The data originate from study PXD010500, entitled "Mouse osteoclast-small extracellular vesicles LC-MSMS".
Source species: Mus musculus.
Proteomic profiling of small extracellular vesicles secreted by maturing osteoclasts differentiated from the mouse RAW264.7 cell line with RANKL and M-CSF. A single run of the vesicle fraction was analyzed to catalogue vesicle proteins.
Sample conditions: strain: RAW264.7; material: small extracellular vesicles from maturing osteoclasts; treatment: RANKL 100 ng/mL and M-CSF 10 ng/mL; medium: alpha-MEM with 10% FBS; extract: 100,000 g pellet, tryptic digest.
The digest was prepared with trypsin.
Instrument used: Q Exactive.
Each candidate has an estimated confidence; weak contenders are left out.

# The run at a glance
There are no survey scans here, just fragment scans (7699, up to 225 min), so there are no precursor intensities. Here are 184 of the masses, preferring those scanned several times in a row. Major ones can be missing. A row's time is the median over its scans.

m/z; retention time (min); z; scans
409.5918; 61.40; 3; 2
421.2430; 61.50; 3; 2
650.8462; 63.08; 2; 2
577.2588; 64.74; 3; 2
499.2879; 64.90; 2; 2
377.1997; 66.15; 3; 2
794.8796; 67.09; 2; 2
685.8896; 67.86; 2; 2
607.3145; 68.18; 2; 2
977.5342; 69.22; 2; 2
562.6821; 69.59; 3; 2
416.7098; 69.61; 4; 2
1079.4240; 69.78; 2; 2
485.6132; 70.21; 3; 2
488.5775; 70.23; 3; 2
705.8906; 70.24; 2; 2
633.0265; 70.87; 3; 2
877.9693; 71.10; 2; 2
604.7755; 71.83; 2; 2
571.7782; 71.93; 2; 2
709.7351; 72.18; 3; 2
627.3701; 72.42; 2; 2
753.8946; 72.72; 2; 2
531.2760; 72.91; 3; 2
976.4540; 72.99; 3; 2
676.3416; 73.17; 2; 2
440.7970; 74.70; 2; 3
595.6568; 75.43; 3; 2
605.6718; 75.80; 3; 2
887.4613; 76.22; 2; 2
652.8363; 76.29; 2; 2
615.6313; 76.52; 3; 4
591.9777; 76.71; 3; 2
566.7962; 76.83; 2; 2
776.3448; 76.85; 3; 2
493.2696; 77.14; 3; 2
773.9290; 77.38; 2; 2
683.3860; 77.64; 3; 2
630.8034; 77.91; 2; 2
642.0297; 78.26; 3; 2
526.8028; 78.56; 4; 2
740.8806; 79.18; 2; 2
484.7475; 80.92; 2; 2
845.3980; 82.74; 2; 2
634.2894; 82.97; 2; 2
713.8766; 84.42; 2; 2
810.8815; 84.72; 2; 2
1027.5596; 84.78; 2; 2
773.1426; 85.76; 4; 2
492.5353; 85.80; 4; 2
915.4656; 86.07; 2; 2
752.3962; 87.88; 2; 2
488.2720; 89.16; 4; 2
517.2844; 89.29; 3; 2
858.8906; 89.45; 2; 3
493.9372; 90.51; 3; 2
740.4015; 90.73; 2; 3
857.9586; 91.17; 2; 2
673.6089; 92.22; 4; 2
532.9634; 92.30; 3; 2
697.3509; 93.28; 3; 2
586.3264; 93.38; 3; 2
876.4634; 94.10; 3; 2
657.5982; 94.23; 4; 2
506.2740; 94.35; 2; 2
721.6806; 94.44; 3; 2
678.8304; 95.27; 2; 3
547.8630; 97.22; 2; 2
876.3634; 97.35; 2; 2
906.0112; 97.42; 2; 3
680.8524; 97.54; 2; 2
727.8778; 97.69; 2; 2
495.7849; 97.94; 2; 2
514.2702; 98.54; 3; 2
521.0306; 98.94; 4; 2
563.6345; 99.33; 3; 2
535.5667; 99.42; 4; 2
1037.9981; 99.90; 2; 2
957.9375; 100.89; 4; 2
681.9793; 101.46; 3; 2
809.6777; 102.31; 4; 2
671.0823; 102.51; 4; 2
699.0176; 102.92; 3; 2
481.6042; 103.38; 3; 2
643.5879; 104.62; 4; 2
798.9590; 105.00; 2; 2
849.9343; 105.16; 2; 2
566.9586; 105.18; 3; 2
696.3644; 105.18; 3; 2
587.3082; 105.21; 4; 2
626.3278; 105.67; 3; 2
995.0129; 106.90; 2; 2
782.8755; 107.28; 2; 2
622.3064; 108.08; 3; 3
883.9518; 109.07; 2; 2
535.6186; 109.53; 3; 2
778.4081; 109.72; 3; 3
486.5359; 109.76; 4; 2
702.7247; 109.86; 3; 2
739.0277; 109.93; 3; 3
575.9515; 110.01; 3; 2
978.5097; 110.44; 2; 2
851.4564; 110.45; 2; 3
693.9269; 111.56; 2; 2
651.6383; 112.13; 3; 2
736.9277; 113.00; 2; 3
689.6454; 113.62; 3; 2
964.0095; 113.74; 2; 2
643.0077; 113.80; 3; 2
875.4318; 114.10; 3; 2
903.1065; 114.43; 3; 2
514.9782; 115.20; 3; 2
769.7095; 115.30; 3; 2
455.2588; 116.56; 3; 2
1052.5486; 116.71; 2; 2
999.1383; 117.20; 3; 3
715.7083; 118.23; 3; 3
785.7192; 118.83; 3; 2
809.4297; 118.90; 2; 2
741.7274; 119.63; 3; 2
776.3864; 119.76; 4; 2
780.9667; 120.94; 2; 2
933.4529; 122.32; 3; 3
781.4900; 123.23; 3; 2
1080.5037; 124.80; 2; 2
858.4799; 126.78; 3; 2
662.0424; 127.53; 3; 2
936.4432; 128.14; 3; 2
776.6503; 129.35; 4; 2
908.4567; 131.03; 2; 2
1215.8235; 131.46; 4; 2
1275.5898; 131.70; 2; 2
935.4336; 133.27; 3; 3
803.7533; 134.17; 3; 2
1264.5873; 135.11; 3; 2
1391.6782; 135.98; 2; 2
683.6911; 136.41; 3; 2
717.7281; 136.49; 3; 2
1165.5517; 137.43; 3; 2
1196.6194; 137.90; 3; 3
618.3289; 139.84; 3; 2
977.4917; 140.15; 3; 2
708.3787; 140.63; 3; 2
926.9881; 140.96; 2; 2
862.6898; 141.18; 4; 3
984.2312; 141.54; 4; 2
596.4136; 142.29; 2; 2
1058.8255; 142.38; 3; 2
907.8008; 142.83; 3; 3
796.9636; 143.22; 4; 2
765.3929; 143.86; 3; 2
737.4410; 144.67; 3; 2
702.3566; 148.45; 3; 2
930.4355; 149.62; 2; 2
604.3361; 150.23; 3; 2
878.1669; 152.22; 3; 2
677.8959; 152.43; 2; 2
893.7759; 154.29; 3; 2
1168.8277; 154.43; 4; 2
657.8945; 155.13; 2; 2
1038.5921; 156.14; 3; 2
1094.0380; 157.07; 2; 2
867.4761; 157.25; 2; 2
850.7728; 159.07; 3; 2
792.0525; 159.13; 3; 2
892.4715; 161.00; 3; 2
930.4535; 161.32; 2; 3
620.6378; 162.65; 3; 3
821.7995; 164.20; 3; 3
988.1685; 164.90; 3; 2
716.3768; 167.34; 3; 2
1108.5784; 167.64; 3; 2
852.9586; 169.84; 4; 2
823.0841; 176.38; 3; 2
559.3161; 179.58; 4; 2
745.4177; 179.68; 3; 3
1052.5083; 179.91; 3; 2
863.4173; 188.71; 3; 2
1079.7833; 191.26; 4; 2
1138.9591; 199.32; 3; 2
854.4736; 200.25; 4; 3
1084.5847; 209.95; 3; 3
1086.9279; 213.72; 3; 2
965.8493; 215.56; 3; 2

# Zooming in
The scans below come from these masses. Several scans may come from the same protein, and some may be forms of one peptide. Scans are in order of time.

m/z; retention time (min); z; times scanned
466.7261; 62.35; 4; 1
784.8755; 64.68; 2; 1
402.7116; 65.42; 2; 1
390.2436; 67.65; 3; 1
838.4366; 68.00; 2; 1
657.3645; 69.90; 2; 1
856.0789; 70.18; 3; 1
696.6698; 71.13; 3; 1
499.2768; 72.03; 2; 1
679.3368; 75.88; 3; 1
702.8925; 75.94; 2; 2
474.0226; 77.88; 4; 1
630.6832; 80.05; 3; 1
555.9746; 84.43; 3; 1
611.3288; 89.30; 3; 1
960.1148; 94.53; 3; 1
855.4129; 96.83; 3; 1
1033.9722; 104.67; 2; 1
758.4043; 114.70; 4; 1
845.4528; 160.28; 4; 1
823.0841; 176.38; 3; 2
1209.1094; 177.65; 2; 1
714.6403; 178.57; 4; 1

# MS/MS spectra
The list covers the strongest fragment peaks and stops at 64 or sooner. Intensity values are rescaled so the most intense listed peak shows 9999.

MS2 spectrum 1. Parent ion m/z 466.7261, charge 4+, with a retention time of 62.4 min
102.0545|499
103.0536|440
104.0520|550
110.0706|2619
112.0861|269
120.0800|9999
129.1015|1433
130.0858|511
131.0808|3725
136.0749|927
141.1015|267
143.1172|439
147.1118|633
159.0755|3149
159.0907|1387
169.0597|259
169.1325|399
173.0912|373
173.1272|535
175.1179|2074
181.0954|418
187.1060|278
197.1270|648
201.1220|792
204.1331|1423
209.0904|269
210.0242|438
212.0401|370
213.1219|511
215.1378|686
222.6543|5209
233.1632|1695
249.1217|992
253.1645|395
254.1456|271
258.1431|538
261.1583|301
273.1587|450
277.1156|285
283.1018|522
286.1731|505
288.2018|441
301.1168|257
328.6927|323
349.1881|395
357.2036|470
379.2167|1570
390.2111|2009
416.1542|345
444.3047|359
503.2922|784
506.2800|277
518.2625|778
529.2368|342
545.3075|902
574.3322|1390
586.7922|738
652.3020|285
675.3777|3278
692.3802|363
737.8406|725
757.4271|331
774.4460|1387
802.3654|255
Peak identities: 102.0545 (E immonium) | 104.0520 (M immonium) | 110.0706 (H immonium) | 112.0861 (R-NH3 immonium) | 120.0800 (F immonium) | 136.0749 (Y immonium) | 175.1179 (y1) | 222.6543 (y3++) | 233.1632 (a2) | 249.1217 (FE-CO internal) | 261.1583 (b2) | 277.1156 (FE internal) | 328.6927 (y5++) | 379.2167 (y6++) | 416.1542 (HYD internal) | 444.3047 (y3) | 518.2625 (y8++) | 586.7922 (y9++) | 652.3020 (y10++) | 737.8406 (y12++) | 757.4271 (y6) | 802.3654 (y13++)
Leading candidate: LFEGNMHYDTPDIRR
Assignment confidence: 0.99
Protein: Neuropilin-2 (Nrp2, O35375)

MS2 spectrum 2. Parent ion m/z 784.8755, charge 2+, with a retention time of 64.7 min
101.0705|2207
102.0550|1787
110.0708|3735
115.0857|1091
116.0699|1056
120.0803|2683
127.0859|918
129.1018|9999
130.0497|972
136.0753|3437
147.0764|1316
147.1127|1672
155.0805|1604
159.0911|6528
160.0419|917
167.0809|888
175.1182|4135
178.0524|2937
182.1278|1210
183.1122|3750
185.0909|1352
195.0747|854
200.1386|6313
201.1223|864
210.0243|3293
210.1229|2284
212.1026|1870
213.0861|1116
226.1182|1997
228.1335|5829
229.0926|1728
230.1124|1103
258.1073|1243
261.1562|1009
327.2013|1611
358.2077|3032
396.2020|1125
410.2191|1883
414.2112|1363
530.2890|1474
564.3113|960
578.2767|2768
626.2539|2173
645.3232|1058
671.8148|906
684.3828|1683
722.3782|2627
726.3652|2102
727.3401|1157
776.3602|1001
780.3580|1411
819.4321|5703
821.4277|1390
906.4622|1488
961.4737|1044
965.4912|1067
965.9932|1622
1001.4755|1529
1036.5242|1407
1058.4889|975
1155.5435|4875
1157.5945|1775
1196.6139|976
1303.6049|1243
Peak identities: 101.0705 (a1) | 129.1018 (y1-H2O) | 147.1127 (y1) | 159.0911 (W immonium) | 200.1386 (a2) | 210.1229 (b2-H2O) | 228.1335 (b2) | 261.1562 (y2) | 358.2077 (y3) | 396.2020 (b3-H2O) | 414.2112 (b3) | 530.2890 (y5) | 578.2767 (y11++) | 645.3232 (y6) | 776.3602 (y7) | 1001.4755 (y9) | 1058.4889 (y10) | 1155.5435 (y11)
Leading candidate: QVWPGPQMDTAPNK
Assignment confidence: 0.90
Protein: Linker for activation of T-cells family member 2 (Lat2, Q9JHL0)

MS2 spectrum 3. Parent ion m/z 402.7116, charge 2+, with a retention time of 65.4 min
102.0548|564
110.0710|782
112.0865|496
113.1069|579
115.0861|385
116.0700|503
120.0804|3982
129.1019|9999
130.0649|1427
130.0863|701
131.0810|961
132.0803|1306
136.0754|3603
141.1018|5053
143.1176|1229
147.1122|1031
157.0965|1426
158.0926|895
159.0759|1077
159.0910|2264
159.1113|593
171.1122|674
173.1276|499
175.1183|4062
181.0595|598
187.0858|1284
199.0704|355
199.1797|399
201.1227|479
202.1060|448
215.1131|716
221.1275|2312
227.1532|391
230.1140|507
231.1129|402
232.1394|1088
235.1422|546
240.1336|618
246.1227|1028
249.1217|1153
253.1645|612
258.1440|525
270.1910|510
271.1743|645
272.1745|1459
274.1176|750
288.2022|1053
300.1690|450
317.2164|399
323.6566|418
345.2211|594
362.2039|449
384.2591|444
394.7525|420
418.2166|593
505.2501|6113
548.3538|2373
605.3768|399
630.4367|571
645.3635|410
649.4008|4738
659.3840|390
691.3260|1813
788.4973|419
Peak identities: 112.0865 (R-NH3 immonium) | 158.0926 (y1-NH3) | 175.1183 (y1) | 215.1131 (y2-NH3) | 232.1394 (y2) | 345.2211 (y3)
Leading candidate: KTDDLGR
Assignment confidence: 0.45
Next best: KTDDIGR (0.45)
Protein: Ciliary microtubule inner protein 4 (Cimip4, Q9D9J2)

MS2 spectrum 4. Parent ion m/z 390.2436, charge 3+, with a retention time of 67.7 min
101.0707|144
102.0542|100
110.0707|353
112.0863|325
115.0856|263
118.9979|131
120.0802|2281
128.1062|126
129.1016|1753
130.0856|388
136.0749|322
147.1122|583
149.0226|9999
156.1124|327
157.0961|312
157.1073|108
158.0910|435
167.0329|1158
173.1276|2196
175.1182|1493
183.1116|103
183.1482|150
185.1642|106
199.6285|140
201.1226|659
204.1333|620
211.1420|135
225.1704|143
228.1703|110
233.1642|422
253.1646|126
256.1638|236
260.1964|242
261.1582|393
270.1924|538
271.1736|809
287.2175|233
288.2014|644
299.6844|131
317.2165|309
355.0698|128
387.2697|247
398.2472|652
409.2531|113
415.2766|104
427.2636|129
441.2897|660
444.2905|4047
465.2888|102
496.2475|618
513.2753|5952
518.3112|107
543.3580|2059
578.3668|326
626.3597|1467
Peak identities: 101.0707 (Q immonium) | 112.0863 (R-NH3 immonium) | 129.1016 (VG-CO internal) | 157.0961 (VG internal) | 157.1073 (y1-H2O) | 158.0910 (y1-NH3) | 175.1182 (y1) | 199.6285 (b3++) | 253.1646 (b2-NH3) | 256.1638 (VGV internal) | 270.1924 (b2) | 271.1736 (y2-NH3) | 288.2014 (y2) | 387.2697 (y3) | 398.2472 (b3) | 427.2636 (y4-NH3) | 444.2905 (y4) | 496.2475 (b4-NH3) | 513.2753 (b4) | 543.3580 (y5) | 626.3597 (b5)
Leading candidate: RIQDIVGVLR
Assignment confidence: 0.99
Protein: 28S rRNA (cytosine-C(5))-methyltransferase (Nop2, Q922K7)

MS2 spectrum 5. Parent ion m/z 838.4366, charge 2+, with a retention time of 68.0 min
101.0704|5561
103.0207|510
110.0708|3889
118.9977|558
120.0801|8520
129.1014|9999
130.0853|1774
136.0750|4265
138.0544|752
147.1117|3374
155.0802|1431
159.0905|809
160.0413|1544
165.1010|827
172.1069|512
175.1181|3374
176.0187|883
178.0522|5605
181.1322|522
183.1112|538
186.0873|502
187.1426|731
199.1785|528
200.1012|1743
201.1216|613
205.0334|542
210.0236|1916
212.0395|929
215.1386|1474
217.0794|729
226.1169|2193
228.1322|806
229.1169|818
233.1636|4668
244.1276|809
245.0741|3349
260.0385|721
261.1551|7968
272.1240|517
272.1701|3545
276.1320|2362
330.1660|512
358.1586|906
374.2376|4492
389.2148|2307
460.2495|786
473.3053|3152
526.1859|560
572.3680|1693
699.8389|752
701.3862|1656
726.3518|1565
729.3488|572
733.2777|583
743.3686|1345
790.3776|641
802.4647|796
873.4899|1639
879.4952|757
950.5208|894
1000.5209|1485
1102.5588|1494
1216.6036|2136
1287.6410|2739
Peak identities: 101.0704 (Q immonium) | 120.0801 (F immonium) | 129.1014 (y1-H2O) | 130.0853 (y1-NH3) | 147.1117 (y1) | 233.1636 (a2) | 244.1276 (y2-NH3) | 261.1551 (b2) | 374.2376 (y3) | 389.2148 (b3) | 460.2495 (b4) | 473.3053 (y4) | 572.3680 (y5) | 699.8389 (y13-NH3++) | 802.4647 (y7) | 873.4899 (y8) | 1102.5588 (y10) | 1216.6036 (y11) | 1287.6410 (y12)
Leading candidate: IFQANNDATEVVLNK
Assignment confidence: 0.99
Protein: Neuropilin-2 (Nrp2, O35375)

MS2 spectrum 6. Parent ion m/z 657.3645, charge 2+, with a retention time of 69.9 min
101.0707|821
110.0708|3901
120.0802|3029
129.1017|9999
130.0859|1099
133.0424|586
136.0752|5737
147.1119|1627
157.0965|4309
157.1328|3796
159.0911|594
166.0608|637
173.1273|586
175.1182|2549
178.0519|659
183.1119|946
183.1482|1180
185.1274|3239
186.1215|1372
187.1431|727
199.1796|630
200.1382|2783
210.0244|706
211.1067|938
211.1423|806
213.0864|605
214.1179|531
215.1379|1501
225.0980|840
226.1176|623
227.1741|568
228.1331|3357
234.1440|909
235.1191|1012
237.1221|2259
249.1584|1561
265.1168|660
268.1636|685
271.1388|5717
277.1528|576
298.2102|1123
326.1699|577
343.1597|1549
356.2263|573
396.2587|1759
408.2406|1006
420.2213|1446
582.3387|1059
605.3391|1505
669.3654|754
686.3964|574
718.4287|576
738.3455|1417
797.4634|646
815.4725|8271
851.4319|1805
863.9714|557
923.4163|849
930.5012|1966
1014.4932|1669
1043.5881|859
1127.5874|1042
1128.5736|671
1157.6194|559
Peak identities: 129.1017 (a2) | 130.0859 (y1-NH3) | 147.1119 (y1) | 157.0965 (b2) | 159.0911 (W immonium) | 234.1440 (y2) | 268.1636 (PLG internal) | 271.1388 (b3) | 326.1699 (LDP internal) | 343.1597 (NLD internal) | 396.2587 (PLGK internal) | 408.2406 (y7++) | 420.2213 (y3) | 582.3387 (PLGKW internal) | 605.3391 (y5) | 669.3654 (PLGKWS internal) | 718.4287 (y6) | 797.4634 (y7-H2O) | 815.4725 (y7) | 930.5012 (y8) | 1043.5881 (y9) | 1157.6194 (y10)
Leading candidate: GVNLDPLGKWSK
Assignment confidence: 0.99
Protein: 28S rRNA (cytosine-C(5))-methyltransferase (Nop2, Q922K7)

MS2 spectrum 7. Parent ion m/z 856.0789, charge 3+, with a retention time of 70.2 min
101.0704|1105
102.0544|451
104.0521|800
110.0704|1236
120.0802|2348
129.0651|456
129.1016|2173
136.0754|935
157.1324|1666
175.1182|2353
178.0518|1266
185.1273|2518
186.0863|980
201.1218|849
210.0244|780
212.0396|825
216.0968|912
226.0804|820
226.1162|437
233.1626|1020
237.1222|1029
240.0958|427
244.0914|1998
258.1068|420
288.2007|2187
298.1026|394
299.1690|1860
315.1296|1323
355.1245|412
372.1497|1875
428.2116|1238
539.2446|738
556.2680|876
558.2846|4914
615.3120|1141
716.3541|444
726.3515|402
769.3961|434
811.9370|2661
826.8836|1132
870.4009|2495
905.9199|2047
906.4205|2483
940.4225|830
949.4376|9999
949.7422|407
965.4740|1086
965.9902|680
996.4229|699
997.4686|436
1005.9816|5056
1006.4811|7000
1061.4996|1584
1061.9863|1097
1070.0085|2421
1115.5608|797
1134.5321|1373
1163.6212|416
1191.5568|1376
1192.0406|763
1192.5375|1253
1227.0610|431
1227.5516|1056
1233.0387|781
Peak identities: 101.0704 (Q immonium) | 102.0544 (E immonium) | 120.0802 (F immonium) | 157.1324 (a2) | 175.1182 (y1) | 185.1273 (b2) | 186.0863 (AN internal) | 201.1218 (IS internal) | 216.0968 (QS internal) | 226.0804 (NE-H2O internal) | 226.1162 (PQ internal) | 240.0958 (EQ-H2O internal) | 244.0914 (NE internal) | 258.1068 (EQ internal) | 299.1690 (b3) | 315.1296 (ANE internal) | 372.1497 (NEQ internal) | 428.2116 (b4) | 539.2446 (b5-NH3) | 556.2680 (b5) | 558.2846 (y9++) | 615.3120 (y5) | 716.3541 (y6) | 826.8836 (y14++) | 870.4009 (y15++) | 905.9199 (y16++) | 906.4205 (y16++ M+1) | 940.4225 (y17-H2O++) | 949.4376 (y17++) | 997.4686 (y18-NH3++) | 1005.9816 (y18++) | 1006.4811 (y18++ M+1) | 1061.4996 (y19-NH3++) | 1070.0085 (y19++) | 1115.5608 (y9) | 1134.5321 (y20++) | 1191.5568 (y21++) | 1227.0610 (y22++)
Leading candidate: IANEQISASSTFSDGRWTPQQSR
Assignment confidence: 0.99
Protein: Neuropilin-2 (Nrp2, O35375)

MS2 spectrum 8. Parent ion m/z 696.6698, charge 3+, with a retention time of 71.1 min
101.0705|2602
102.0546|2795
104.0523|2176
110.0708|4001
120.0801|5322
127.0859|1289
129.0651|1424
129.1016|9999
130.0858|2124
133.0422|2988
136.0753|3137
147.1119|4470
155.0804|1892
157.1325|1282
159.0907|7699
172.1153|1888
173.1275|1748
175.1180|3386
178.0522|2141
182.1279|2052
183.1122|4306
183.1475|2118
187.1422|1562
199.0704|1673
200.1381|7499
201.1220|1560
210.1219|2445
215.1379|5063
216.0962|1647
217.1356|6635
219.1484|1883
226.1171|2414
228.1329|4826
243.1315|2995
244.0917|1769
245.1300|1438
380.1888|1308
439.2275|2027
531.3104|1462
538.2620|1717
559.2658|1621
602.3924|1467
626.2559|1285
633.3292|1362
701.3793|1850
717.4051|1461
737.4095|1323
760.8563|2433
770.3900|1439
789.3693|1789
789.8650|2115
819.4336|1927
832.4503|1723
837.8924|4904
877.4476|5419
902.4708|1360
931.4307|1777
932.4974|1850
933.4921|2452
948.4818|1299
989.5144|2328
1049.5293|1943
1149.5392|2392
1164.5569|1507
Against scan 2, this peptide measures about 519.25 Da heavier. The peaks in common include scan 2's b2. Shifted by that mass, divided by the ion's charge: that scan's y3 to 877.4476 (y7 here), y5 to 1049.5293 (y9 here), y6 to 1164.5569 (y10 here), y11++ to 837.8924 (y15++ here).
Peak identities: 101.0705 (a1) | 102.0546 (E immonium) | 104.0523 (M immonium) | 120.0801 (F immonium) | 159.0907 (W immonium) | 175.1180 (y1) | 200.1381 (a2) | 210.1219 (b2-H2O) | 226.1171 (y3++) | 228.1329 (b2) | 380.1888 (PGPQ internal) | 439.2275 (y7++) | 538.2620 (y4) | 626.2559 (PGPQMD internal) | 760.8563 (y13++) | 789.3693 (y14++) | 789.8650 (y14++ M+1) | 837.8924 (y15++) | 877.4476 (y7) | 948.4818 (y8) | 1049.5293 (y9) | 1164.5569 (y10)
Leading candidate: QVWPGPQMDTAPNKSFER
Assignment confidence: 0.99
Protein: Linker for activation of T-cells family member 2 (Lat2, Q9JHL0)

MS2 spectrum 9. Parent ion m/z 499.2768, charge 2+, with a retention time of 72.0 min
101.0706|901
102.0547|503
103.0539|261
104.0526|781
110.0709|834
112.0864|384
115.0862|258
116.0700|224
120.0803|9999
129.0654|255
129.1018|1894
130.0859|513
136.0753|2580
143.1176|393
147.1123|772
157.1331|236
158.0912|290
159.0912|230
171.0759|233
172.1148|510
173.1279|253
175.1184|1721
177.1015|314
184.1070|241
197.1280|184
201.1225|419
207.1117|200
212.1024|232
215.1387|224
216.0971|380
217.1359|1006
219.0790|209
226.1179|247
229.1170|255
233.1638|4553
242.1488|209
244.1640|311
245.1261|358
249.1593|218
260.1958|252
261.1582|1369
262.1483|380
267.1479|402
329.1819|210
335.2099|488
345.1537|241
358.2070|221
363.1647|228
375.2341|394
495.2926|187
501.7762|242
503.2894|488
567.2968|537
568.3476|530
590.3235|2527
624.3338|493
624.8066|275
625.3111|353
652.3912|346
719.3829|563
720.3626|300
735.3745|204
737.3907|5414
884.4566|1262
Peak identities: 101.0706 (Q immonium) | 112.0864 (R-NH3 immonium) | 120.0803 (F immonium) | 158.0912 (y1-NH3) | 173.1279 (LS-CO internal) | 175.1184 (y1) | 201.1225 (LS internal) | 216.0971 (SQ internal) | 233.1638 (a2) | 242.1488 (QL internal) | 245.1261 (y2-NH3) | 261.1582 (b2) | 262.1483 (y2) | 329.1819 (SQL internal) | 345.1537 (FSQ-H2O internal) | 358.2070 (y3-NH3) | 363.1647 (FSQ internal) | 375.2341 (y3) | 503.2894 (y4) | 590.3235 (y5) | 720.3626 (y6-NH3) | 737.3907 (y6) | 884.4566 (y7)
Leading candidate: LFFSQLSR
Assignment confidence: 0.99
Protein: Leukocyte antigen CD37 (Cd37, Q61470)

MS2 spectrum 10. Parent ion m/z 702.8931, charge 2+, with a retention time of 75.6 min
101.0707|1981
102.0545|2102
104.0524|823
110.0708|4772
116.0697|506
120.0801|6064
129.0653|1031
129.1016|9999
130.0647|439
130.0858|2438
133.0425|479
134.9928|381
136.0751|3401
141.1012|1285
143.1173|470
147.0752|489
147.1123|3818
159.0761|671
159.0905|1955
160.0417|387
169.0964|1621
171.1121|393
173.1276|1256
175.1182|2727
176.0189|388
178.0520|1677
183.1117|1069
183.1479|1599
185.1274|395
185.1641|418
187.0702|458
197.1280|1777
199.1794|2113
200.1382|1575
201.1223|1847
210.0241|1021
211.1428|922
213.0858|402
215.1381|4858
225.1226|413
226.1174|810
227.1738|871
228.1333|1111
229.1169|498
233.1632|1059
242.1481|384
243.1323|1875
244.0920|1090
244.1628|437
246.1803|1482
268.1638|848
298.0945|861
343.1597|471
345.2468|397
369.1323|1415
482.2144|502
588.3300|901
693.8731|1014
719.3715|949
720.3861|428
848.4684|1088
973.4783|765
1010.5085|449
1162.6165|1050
Peak identities: 102.0545 (a1) | 120.0801 (F immonium) | 129.1016 (y1-H2O) | 130.0858 (y1-NH3) | 147.1123 (y1) | 215.1381 (a2) | 225.1226 (b2-H2O) | 243.1323 (b2) | 246.1803 (y2) | 343.1597 (NEV internal) | 345.2468 (y3) | 588.3300 (y5) | 693.8731 (precursor-H2O++)
Leading candidate: EIADKFINEVVK
Assignment confidence: 0.90
Protein: 4-trimethylaminobutyraldehyde dehydrogenase (Aldh9a1, Q9JLJ2)

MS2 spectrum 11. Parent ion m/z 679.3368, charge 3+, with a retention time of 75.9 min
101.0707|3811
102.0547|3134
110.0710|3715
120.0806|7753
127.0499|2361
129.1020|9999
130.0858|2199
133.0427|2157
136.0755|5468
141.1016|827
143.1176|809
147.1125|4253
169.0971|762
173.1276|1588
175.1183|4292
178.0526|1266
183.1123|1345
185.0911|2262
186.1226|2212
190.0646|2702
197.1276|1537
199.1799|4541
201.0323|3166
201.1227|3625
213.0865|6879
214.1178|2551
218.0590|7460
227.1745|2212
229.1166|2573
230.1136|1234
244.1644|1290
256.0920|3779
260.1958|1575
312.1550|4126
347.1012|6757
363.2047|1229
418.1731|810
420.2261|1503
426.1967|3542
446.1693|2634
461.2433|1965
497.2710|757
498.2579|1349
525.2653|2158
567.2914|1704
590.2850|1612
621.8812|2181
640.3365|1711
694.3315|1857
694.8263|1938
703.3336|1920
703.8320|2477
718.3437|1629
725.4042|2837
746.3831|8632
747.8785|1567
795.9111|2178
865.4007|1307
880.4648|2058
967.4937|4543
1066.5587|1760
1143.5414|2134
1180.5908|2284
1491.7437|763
Peak identities: 101.0707 (Q immonium) | 102.0547 (E immonium) | 120.0806 (F immonium) | 129.1020 (y1-H2O) | 130.0858 (y1-NH3) | 133.0427 (C(cam) immonium) | 147.1125 (y1) | 190.0646 (a2) | 218.0590 (b2) | 260.1958 (y2) | 312.1550 (VPD internal) | 347.1012 (b3) | 418.1731 (a4) | 420.2261 (y3) | 426.1967 (PDVN internal) | 446.1693 (b4) | 525.2653 (y9-NH3++) | 567.2914 (y4) | 640.3365 (y11++) | 746.3831 (y13++) | 795.9111 (y14++) | 880.4648 (y7) | 967.4937 (y8) | 1066.5587 (y9) | 1180.5908 (y10) | 1491.7437 (y13)
Leading candidate: GC[+57.0215]EVVPDVNVSGQKFC[+57.0215]IK
Assignment confidence: 0.99
Protein: Fermitin family homolog 3 (Fermt3, Q8K1B8)

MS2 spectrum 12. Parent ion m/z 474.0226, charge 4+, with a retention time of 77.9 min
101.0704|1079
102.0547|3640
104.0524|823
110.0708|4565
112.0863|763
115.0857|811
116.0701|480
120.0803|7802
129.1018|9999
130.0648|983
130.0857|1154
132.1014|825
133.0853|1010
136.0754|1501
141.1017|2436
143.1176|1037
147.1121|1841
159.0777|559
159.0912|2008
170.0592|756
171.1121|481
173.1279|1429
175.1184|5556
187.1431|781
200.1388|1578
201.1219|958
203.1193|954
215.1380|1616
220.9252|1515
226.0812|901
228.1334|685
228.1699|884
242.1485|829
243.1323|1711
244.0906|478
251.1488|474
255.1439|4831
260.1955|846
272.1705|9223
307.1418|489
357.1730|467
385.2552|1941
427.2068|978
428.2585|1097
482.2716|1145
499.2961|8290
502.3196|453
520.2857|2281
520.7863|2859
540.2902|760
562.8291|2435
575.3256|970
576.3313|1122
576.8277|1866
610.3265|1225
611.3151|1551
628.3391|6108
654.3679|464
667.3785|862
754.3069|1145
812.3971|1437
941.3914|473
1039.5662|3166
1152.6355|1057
Peak identities: 102.0547 (E immonium) | 110.0708 (H immonium) | 112.0863 (R-NH3 immonium) | 120.0803 (F immonium) | 141.1017 (b3-H2O++) | 143.1176 (GL-CO internal) | 159.0777 (TG internal) | 171.1121 (GL internal) | 175.1184 (y1) | 187.1431 (IT-CO internal) | 200.1388 (KA internal) | 215.1380 (IT internal) | 226.0812 (EN-H2O internal) | 228.1334 (NI internal) | 228.1699 (b2) | 243.1323 (LE internal) | 244.0906 (EN internal) | 251.1488 (HI internal) | 255.1439 (y2-NH3) | 272.1705 (y2) | 357.1730 (LEN internal) | 385.2552 (y3) | 427.2068 (AFAH internal) | 482.2716 (y4-NH3) | 499.2961 (y4) | 520.2857 (b11++) | 520.7863 (b11++ M+1) | 576.8277 (b12++) | 610.3265 (y5-H2O) | 611.3151 (y5-NH3) | 628.3391 (y5) | 654.3679 (b6) | 1039.5662 (b11)
Leading candidate: VKAFAHITGGGLLENIPR
Assignment confidence: 0.98
Protein: Trifunctional purine biosynthetic protein adenosine-3 (Gart, Q64737)

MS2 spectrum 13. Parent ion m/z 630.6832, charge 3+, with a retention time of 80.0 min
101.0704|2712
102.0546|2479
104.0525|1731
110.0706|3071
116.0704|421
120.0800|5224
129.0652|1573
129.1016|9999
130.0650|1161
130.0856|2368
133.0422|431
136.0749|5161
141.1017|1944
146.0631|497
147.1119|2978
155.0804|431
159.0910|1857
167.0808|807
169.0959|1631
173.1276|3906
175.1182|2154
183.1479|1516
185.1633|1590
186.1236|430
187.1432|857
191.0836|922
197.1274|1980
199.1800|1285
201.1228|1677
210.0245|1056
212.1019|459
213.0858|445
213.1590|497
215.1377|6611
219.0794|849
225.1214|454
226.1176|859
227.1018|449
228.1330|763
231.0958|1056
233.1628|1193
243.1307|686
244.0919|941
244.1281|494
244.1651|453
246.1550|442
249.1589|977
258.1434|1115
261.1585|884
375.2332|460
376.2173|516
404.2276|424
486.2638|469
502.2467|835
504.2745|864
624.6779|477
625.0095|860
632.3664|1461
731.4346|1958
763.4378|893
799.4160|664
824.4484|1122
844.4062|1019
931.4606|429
Relative to scan 10, this peptide measures about 485.26 Da heavier. Recurring here: scan 10's b2 and y1. Moved by the same mass: that scan's y2 to 731.4346 (y6 here).
Peak identities: 101.0704 (Q immonium) | 102.0546 (a1) | 120.0800 (F immonium) | 129.1016 (y1-H2O) | 130.0856 (y1-NH3) | 147.1119 (y1) | 215.1377 (a2) | 225.1214 (b2-H2O) | 243.1307 (b2) | 244.1281 (y4-NH3++) | 258.1434 (y2-NH3) | 376.2173 (y3) | 486.2638 (y4-H2O) | 504.2745 (y4) | 624.6779 (precursor-H2O+++) | 625.0095 (precursor-NH3+++) | 632.3664 (y5) | 731.4346 (y6) | 799.4160 (b7-H2O) | 824.4484 (y14++)
Leading candidate: EIADKFINEVVKQTQK
Assignment confidence: 0.90
Protein: 4-trimethylaminobutyraldehyde dehydrogenase (Aldh9a1, Q9JLJ2)

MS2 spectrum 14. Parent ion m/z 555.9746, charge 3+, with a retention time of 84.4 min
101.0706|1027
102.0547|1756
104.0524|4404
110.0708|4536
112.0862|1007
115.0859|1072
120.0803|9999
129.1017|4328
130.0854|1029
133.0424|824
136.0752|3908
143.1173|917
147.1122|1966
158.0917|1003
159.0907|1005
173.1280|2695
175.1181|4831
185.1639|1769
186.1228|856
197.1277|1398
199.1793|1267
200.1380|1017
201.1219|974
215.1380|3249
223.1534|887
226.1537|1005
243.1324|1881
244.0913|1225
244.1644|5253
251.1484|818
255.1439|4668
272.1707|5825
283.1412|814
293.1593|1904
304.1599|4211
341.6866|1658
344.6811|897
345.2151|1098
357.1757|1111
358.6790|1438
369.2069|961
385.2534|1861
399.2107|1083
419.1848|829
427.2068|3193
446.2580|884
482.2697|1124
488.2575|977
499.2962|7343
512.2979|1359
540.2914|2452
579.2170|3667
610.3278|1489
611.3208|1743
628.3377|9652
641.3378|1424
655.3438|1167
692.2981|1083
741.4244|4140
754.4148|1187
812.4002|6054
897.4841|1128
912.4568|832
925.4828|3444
Against scan 12, the neutral mass is about 227.16 Da lighter. The peaks in common include that scan's y1, y2, y3, y4 and y5. Moved by the same mass: that scan's b6 to 427.2068 (b4 here), b11 to 812.4002 (b9 here).
Peak identities: 102.0547 (E immonium) | 110.0708 (H immonium) | 112.0862 (R-NH3 immonium) | 120.0803 (F immonium) | 158.0917 (y1-NH3) | 175.1181 (y1) | 197.1277 (IT-H2O internal) | 215.1380 (IT internal) | 223.1534 (HI-CO internal) | 243.1324 (LE internal) | 244.0913 (EN internal) | 251.1484 (HI internal) | 255.1439 (y2-NH3) | 272.1707 (y2) | 357.1757 (LEN internal) | 385.2534 (y3) | 399.2107 (a4) | 427.2068 (b4) | 482.2697 (y4-NH3) | 499.2962 (y4) | 512.2979 (a5) | 540.2914 (b5) | 610.3278 (y5-H2O) | 628.3377 (y5) | 641.3378 (b6) | 741.4244 (y6) | 812.4002 (b9) | 897.4841 (a10) | 925.4828 (b10)
Leading candidate: AFAHITGGGLLENIPR
Assignment confidence: 0.99
Protein: Trifunctional purine biosynthetic protein adenosine-3 (Gart, Q64737)

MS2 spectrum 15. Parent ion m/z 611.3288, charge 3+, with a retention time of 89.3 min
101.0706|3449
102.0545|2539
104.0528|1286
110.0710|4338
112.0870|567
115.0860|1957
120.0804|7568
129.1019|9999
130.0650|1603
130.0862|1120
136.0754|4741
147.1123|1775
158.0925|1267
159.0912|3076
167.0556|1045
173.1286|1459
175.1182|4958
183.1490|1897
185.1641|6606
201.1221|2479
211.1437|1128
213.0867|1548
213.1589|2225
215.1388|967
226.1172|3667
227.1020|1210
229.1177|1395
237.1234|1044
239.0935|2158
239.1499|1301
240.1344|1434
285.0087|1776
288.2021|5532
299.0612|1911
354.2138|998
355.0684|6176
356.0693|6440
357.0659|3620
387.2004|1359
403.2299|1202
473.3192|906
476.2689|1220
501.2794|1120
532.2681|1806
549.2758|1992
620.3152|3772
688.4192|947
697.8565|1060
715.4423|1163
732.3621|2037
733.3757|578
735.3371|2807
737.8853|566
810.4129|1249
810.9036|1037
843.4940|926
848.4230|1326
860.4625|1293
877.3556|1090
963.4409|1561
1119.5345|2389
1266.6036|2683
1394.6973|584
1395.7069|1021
Peak identities: 101.0706 (Q immonium) | 112.0870 (R-NH3 immonium) | 120.0804 (F immonium) | 158.0925 (y1-NH3) | 159.0912 (W immonium) | 175.1182 (y1) | 185.1641 (a2) | 213.1589 (b2) | 354.2138 (PQK internal) | 501.2794 (PQKF internal) | 549.2758 (y4) | 620.3152 (y5) | 697.8565 (y12++) | 735.3371 (y6) | 810.4129 (y14++) | 848.4230 (y7) | 963.4409 (y8) | 1119.5345 (y10) | 1266.6036 (y11) | 1394.6973 (y12)
Leading candidate: VLPQKFGVDLDASTWR
Assignment confidence: 0.99
Protein: Trifunctional purine biosynthetic protein adenosine-3 (Gart, Q64737)

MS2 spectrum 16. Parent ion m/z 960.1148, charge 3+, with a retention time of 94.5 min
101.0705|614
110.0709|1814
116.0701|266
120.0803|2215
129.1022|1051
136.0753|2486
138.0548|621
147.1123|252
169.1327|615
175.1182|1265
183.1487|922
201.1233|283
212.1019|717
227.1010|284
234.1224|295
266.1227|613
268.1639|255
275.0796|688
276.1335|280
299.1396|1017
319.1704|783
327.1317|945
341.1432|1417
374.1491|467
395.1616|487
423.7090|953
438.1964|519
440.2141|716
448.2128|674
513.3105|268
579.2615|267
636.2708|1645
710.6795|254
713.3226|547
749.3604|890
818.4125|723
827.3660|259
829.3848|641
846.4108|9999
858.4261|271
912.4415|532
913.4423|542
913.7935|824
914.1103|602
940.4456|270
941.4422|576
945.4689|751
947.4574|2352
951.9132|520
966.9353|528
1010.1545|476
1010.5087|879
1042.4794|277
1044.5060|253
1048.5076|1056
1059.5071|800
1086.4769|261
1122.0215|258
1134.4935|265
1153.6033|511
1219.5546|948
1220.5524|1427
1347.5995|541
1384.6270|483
Peak identities: 101.0705 (Q immonium) | 110.0709 (H immonium) | 120.0803 (F immonium) | 136.0753 (Y immonium) | 175.1182 (y1) | 227.1010 (EP internal) | 266.1227 (HQ internal) | 268.1639 (PLG internal) | 275.0796 (C[+57.0215]N internal) | 276.1335 (FQ internal) | 299.1396 (a2) | 319.1704 (y3) | 327.1317 (b2) | 341.1432 (PEN internal) | 374.1491 (C[+57.0215]NV internal) | 395.1616 (HQE internal) | 423.7090 (y8++) | 438.1964 (PPEN internal) | 440.2141 (b3) | 448.2128 (y4) | 579.2615 (y5) | 636.2708 (y6) | 713.3226 (PPENFQ internal) | 749.3604 (y7) | 818.4125 (b6) | 829.3848 (y8-NH3) | 846.4108 (y8) | 945.4689 (y9) | 947.4574 (b7) | 1042.4794 (y10-NH3) | 1044.5060 (b8) | 1059.5071 (y10) | 1086.4769 (y19-NH3++) | 1122.0215 (b18++) | 1219.5546 (y11) | 1220.5524 (y11 M+1) | 1347.5995 (y12) | 1384.6270 (b11)
Leading candidate: YYLIHQEPPENFQC[+57.0215]NVPLGMESGR
Assignment confidence: 0.99
Protein: Neuropilin-2 (Nrp2, O35375)

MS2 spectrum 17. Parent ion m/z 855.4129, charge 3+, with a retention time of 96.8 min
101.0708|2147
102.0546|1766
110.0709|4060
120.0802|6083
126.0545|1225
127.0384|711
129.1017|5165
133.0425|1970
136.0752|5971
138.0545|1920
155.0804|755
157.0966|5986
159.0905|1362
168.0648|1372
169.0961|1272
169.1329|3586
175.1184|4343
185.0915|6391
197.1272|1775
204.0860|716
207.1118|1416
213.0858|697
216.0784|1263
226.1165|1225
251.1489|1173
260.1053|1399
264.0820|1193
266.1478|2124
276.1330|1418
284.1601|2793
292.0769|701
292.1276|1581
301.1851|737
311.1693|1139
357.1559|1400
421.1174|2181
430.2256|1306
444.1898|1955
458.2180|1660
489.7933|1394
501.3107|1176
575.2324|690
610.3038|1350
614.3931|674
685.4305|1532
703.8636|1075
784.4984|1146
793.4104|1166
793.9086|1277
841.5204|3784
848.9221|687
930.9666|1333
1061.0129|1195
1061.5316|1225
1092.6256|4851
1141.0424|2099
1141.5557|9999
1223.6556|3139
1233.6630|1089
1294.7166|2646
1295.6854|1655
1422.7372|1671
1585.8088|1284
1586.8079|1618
Peak identities: 101.0708 (Q immonium) | 102.0546 (E immonium) | 110.0709 (H immonium) | 120.0802 (F immonium) | 133.0425 (C(cam) immonium) | 136.0752 (Y immonium) | 157.0966 (a2) | 169.1329 (PV-CO internal) | 175.1184 (y1) | 185.0915 (b2) | 197.1272 (PV internal) | 260.1053 (VC[+57.0215] internal) | 264.0820 (C[+57.0215]M-CO internal) | 266.1478 (b3-H2O) | 276.1330 (FQ internal) | 284.1601 (b3) | 292.0769 (C[+57.0215]M internal) | 292.1276 (QY internal) | 357.1559 (PVC[+57.0215] internal) | 421.1174 (C[+57.0215]ME internal) | 444.1898 (b4) | 489.7933 (y9++) | 501.3107 (y4) | 575.2324 (b5) | 614.3931 (y5) | 685.4305 (y6) | 784.4984 (y7) | 793.4104 (y15++) | 793.9086 (y15++ M+1) | 841.5204 (y8) | 848.9221 (y16-NH3++) | 930.9666 (y17++) | 1061.0129 (y19++) | 1092.6256 (y11) | 1141.0424 (y20++) | 1223.6556 (y12) | 1294.7166 (y13) | 1422.7372 (y14) | 1585.8088 (y15) | 1586.8079 (y15 M+1)
Leading candidate: SPVC[+57.0215]MEFQYQAMGGHGVALQVVR
Assignment confidence: 0.99
Protein: Neuropilin-2 (Nrp2, O35375)

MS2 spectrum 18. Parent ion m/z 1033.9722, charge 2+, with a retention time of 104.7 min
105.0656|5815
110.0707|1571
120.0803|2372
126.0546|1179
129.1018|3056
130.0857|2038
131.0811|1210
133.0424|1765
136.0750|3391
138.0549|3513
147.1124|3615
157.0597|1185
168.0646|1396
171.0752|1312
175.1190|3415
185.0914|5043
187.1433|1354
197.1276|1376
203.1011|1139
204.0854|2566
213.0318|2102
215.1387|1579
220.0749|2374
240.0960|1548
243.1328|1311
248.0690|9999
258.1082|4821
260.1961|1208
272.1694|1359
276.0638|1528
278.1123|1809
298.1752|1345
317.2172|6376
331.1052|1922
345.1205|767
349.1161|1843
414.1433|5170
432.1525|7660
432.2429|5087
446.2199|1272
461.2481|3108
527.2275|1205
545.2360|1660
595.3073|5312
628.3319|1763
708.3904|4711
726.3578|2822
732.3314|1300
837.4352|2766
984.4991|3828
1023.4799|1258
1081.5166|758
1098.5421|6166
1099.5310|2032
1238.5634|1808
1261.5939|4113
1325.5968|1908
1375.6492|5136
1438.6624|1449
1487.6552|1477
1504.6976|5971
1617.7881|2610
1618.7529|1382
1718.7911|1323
Peak identities: 120.0803 (F immonium) | 129.1018 (y1-H2O) | 130.0857 (y1-NH3) | 133.0424 (C(cam) immonium) | 136.0750 (Y immonium) | 147.1124 (y1) | 185.0914 (TT-H2O internal) | 187.1433 (TL-CO internal) | 197.1276 (TL-H2O internal) | 203.1011 (TT internal) | 215.1387 (TL internal) | 220.0749 (a2) | 243.1328 (LE internal) | 248.0690 (b2) | 260.1961 (y2) | 278.1123 (NY internal) | 317.2172 (y3) | 331.1052 (b3-H2O) | 349.1161 (b3) | 432.1525 (b4-H2O) | 432.2429 (y4) | 545.2360 (b5-H2O) | 595.3073 (y5) | 708.3904 (y6) | 837.4352 (y7) | 984.4991 (y8) | 1081.5166 (y9-NH3) | 1098.5421 (y9) | 1375.6492 (y11) | 1487.6552 (y12-NH3) | 1504.6976 (y12) | 1617.7881 (y13)
Leading candidate: SC[+57.0215]TTLENYNFELYDGLK
Assignment confidence: 0.99
Protein: Neuropilin-2 (Nrp2, O35375)

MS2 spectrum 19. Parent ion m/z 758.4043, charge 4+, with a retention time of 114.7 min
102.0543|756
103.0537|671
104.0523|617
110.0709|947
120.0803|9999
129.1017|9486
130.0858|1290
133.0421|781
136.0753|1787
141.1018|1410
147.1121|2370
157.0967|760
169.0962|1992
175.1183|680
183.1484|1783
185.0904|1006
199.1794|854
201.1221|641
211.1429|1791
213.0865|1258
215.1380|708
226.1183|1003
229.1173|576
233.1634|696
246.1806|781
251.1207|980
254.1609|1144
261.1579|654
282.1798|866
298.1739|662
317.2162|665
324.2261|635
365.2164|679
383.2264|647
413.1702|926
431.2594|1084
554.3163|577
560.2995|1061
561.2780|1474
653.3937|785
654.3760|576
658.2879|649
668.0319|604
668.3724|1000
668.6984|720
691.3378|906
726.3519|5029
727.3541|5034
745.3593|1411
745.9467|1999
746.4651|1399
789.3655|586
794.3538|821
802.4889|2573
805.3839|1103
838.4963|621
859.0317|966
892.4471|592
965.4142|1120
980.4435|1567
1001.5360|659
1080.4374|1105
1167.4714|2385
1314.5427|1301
Peak identities: 102.0543 (E immonium) | 104.0523 (M immonium) | 120.0803 (F immonium) | 129.1017 (a2) | 130.0858 (y1-NH3) | 133.0421 (C(cam) immonium) | 147.1121 (y1) | 157.0967 (b2) | 183.1484 (PI-CO internal) | 185.0904 (SP internal) | 211.1429 (PI internal) | 215.1380 (IT internal) | 233.1634 (IF-CO internal) | 246.1806 (y2) | 261.1579 (IF internal) | 298.1739 (SPL internal) | 317.2162 (y3) | 324.2261 (PLI internal) | 365.2164 (b4-NH3) | 431.2594 (y4) | 554.3163 (PITLE internal) | 560.2995 (y5) | 691.3378 (y6) | 745.9467 (b15++) | 802.4889 (b16++) | 805.3839 (y7) | 838.4963 (b8) | 859.0317 (b17++) | 965.4142 (y8) | 1080.4374 (y9) | 1167.4714 (y10) | 1314.5427 (y11)
Leading candidate: GVKPITLELGGKSPLIIFSDC[+57.0215]NMENAVK
Assignment confidence: 0.99
Protein: 4-trimethylaminobutyraldehyde dehydrogenase (Aldh9a1, Q9JLJ2)

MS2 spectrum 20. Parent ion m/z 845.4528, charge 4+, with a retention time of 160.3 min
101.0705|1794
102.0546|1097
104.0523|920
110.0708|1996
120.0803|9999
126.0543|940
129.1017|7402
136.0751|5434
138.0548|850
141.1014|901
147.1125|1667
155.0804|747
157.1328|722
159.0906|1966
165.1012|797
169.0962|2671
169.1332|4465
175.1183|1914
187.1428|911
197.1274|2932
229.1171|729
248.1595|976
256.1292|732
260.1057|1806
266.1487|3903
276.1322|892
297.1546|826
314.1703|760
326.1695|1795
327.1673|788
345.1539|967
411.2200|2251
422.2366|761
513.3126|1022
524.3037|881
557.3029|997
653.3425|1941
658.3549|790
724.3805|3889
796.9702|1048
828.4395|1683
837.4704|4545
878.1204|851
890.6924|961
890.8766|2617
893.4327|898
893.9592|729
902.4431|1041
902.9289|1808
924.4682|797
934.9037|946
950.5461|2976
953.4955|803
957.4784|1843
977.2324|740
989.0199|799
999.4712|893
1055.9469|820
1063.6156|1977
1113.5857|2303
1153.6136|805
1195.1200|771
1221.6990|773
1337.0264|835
Peak identities: 102.0546 (E immonium) | 104.0523 (M immonium) | 120.0803 (F immonium) | 129.1017 (y1-H2O) | 136.0751 (Y immonium) | 147.1125 (y1) | 248.1595 (y2) | 256.1292 (b3) | 314.1703 (LAE internal) | 327.1673 (b4) | 345.1539 (LAC[+57.0215] internal) | 411.2200 (y3) | 422.2366 (b5-H2O) | 524.3037 (y4) | 653.3425 (y5) | 724.3805 (y6) | 837.4704 (y7) | 950.5461 (y8) | 1063.6156 (y9) | 1221.6990 (y11)
Leading candidate: SAPALAC[+57.0215]GNAMIFKPSPFTPVSALLLAEIYTK
Assignment confidence: 0.90
Protein: 4-trimethylaminobutyraldehyde dehydrogenase (Aldh9a1, Q9JLJ2)

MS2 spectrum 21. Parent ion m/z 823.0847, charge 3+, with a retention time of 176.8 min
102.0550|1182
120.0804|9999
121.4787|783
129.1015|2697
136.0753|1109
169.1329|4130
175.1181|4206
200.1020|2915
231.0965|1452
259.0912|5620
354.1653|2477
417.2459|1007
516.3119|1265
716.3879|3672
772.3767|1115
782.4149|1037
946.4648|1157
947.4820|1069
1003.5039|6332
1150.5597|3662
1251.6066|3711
Peak identities: 102.0550 (a1) | 120.0804 (F immonium) | 175.1181 (y1) | 231.0965 (a2) | 259.0912 (b2) | 354.1653 (b3-H2O) | 417.2459 (y3) | 516.3119 (y4) | 716.3879 (y6) | 772.3767 (b7) | 1003.5039 (y9) | 1150.5597 (y10) | 1251.6066 (y11)
Leading candidate: EEIFGPVMSILTFGTEAEVLER
Assignment confidence: 0.90
Protein: 4-trimethylaminobutyraldehyde dehydrogenase (Aldh9a1, Q9JLJ2)

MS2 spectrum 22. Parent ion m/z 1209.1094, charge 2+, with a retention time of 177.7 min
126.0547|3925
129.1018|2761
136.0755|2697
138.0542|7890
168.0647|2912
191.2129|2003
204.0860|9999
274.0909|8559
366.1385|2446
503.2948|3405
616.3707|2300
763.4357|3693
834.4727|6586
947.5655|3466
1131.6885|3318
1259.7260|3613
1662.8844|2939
Peak identities: 136.0755 (Y immonium) | 503.2948 (y4) | 616.3707 (y5) | 763.4357 (y6) | 834.4727 (y7) | 947.5655 (y8) | 1131.6885 (y10) | 1259.7260 (y11)
Leading candidate: TM[+15.9949]ADSSYASEVQAILAFLSLQR
Assignment confidence: 0.90
Protein: Fermitin family homolog 3 (Fermt3, Q8K1B8)

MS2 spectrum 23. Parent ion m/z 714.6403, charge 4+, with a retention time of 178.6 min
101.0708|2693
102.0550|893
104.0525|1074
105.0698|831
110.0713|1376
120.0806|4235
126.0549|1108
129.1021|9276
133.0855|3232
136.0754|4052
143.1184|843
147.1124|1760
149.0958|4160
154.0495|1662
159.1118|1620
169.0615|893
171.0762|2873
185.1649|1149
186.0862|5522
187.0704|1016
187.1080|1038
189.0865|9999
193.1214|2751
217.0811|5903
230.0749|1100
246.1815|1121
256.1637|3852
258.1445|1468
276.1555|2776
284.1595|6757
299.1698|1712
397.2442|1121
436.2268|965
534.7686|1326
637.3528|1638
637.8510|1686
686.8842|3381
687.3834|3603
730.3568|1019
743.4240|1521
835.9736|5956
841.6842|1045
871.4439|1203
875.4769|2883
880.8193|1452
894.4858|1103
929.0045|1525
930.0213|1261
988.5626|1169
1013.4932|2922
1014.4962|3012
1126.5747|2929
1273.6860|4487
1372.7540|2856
Peak identities: 101.0708 (Q immonium) | 102.0550 (E immonium) | 129.1021 (y1-H2O) | 147.1124 (y1) | 189.0865 (a2) | 217.0811 (b2) | 258.1445 (y2-H2O) | 276.1555 (y2) | 299.1698 (GQI internal) | 436.2268 (b8++) | 534.7686 (b10-H2O++) | 637.3528 (y11++) | 637.8510 (y11++ M+1) | 686.8842 (y12++) | 687.3834 (y12++ M+1) | 730.3568 (y6-NH3) | 743.4240 (y13++) | 835.9736 (y15++) | 871.4439 (b8) | 875.4769 (y7) | 929.0045 (y17++) | 988.5626 (y8) | 1273.6860 (y11) | 1372.7540 (y12)
Leading candidate: SENDLKALQSVGQIVGEVLKQLTEEK
Assignment confidence: 0.90
Protein: 26S proteasome regulatory subunit 10B (Psmc6, P62334)

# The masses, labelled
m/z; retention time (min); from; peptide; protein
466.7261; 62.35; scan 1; LFEGNMHYDTPDIRR; Nrp2
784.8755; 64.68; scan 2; QVWPGPQMDTAPNK; Lat2
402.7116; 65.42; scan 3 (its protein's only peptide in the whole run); KTDDLGR (I or L uncertain); Cimip4 (rests on one peptide)
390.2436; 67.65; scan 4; RIQDIVGVLR; Nop2
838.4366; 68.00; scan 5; IFQANNDATEVVLNK; Nrp2
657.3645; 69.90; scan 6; GVNLDPLGKWSK; Nop2
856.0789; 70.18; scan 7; IANEQISASSTFSDGRWTPQQSR; Nrp2
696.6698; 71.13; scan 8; QVWPGPQMDTAPNKSFER; Lat2
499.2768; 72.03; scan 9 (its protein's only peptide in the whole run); LFFSQLSR; Cd37 (rests on one peptide)
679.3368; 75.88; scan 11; GC[+57.0215]EVVPDVNVSGQKFC[+57.0215]IK; Fermt3
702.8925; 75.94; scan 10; EIADKFINEVVK; Aldh9a1
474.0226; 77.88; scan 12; VKAFAHITGGGLLENIPR; Gart
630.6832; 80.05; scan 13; EIADKFINEVVKQTQK; Aldh9a1
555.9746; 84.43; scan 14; AFAHITGGGLLENIPR; Gart
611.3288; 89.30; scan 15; VLPQKFGVDLDASTWR; Gart
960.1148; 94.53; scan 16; YYLIHQEPPENFQC[+57.0215]NVPLGMESGR; Nrp2
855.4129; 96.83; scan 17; SPVC[+57.0215]MEFQYQAMGGHGVALQVVR; Nrp2
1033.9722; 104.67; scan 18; SC[+57.0215]TTLENYNFELYDGLK; Nrp2
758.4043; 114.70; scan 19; GVKPITLELGGKSPLIIFSDC[+57.0215]NMENAVK; Aldh9a1
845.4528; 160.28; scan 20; SAPALAC[+57.0215]GNAMIFKPSPFTPVSALLLAEIYTK; Aldh9a1
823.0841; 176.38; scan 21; EEIFGPVMSILTFGTEAEVLER; Aldh9a1
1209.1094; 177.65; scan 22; TM[+15.9949]ADSSYASEVQAILAFLSLQR; Fermt3
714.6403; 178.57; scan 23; SENDLKALQSVGQIVGEVLKQLTEEK; Psmc6

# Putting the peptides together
- Scans 1, 5, 7, 16, 17 and 18: 6 peptides of Neuropilin-2 (Nrp2, O35375). These scans cover residues 264-310, 383-397, 548-562, 712-734 and 901-917 of its 931 residues.
- Scans 2 and 8: 2 peptides of Linker for activation of T-cells family member 2 (Lat2, Q9JHL0). These scans cover residues 64-81 of its 203 residues.
- Scans 4 and 6: 2 peptides of 28S rRNA (cytosine-C(5))-methyltransferase (Nop2, Q922K7). These scans cover residues 227-236 and 317-328 of its 793 residues.
- Scans 10, 13, 19, 20 and 21: 5 peptides of 4-trimethylaminobutyraldehyde dehydrogenase (Aldh9a1, Q9JLJ2). These scans cover residues 167-198, 247-274, 299-314 and 390-411 of its 494 residues.
- Scans 11 and 22: 2 peptides of Fermitin family homolog 3 (Fermt3, Q8K1B8). These scans cover residues 402-419 and 456-477 of its 665 residues.
- Scans 12, 14 and 15: 3 peptides of Trifunctional purine biosynthetic protein adenosine-3 (Gart, Q64737). These scans cover residues 675-708 of its 1010 residues.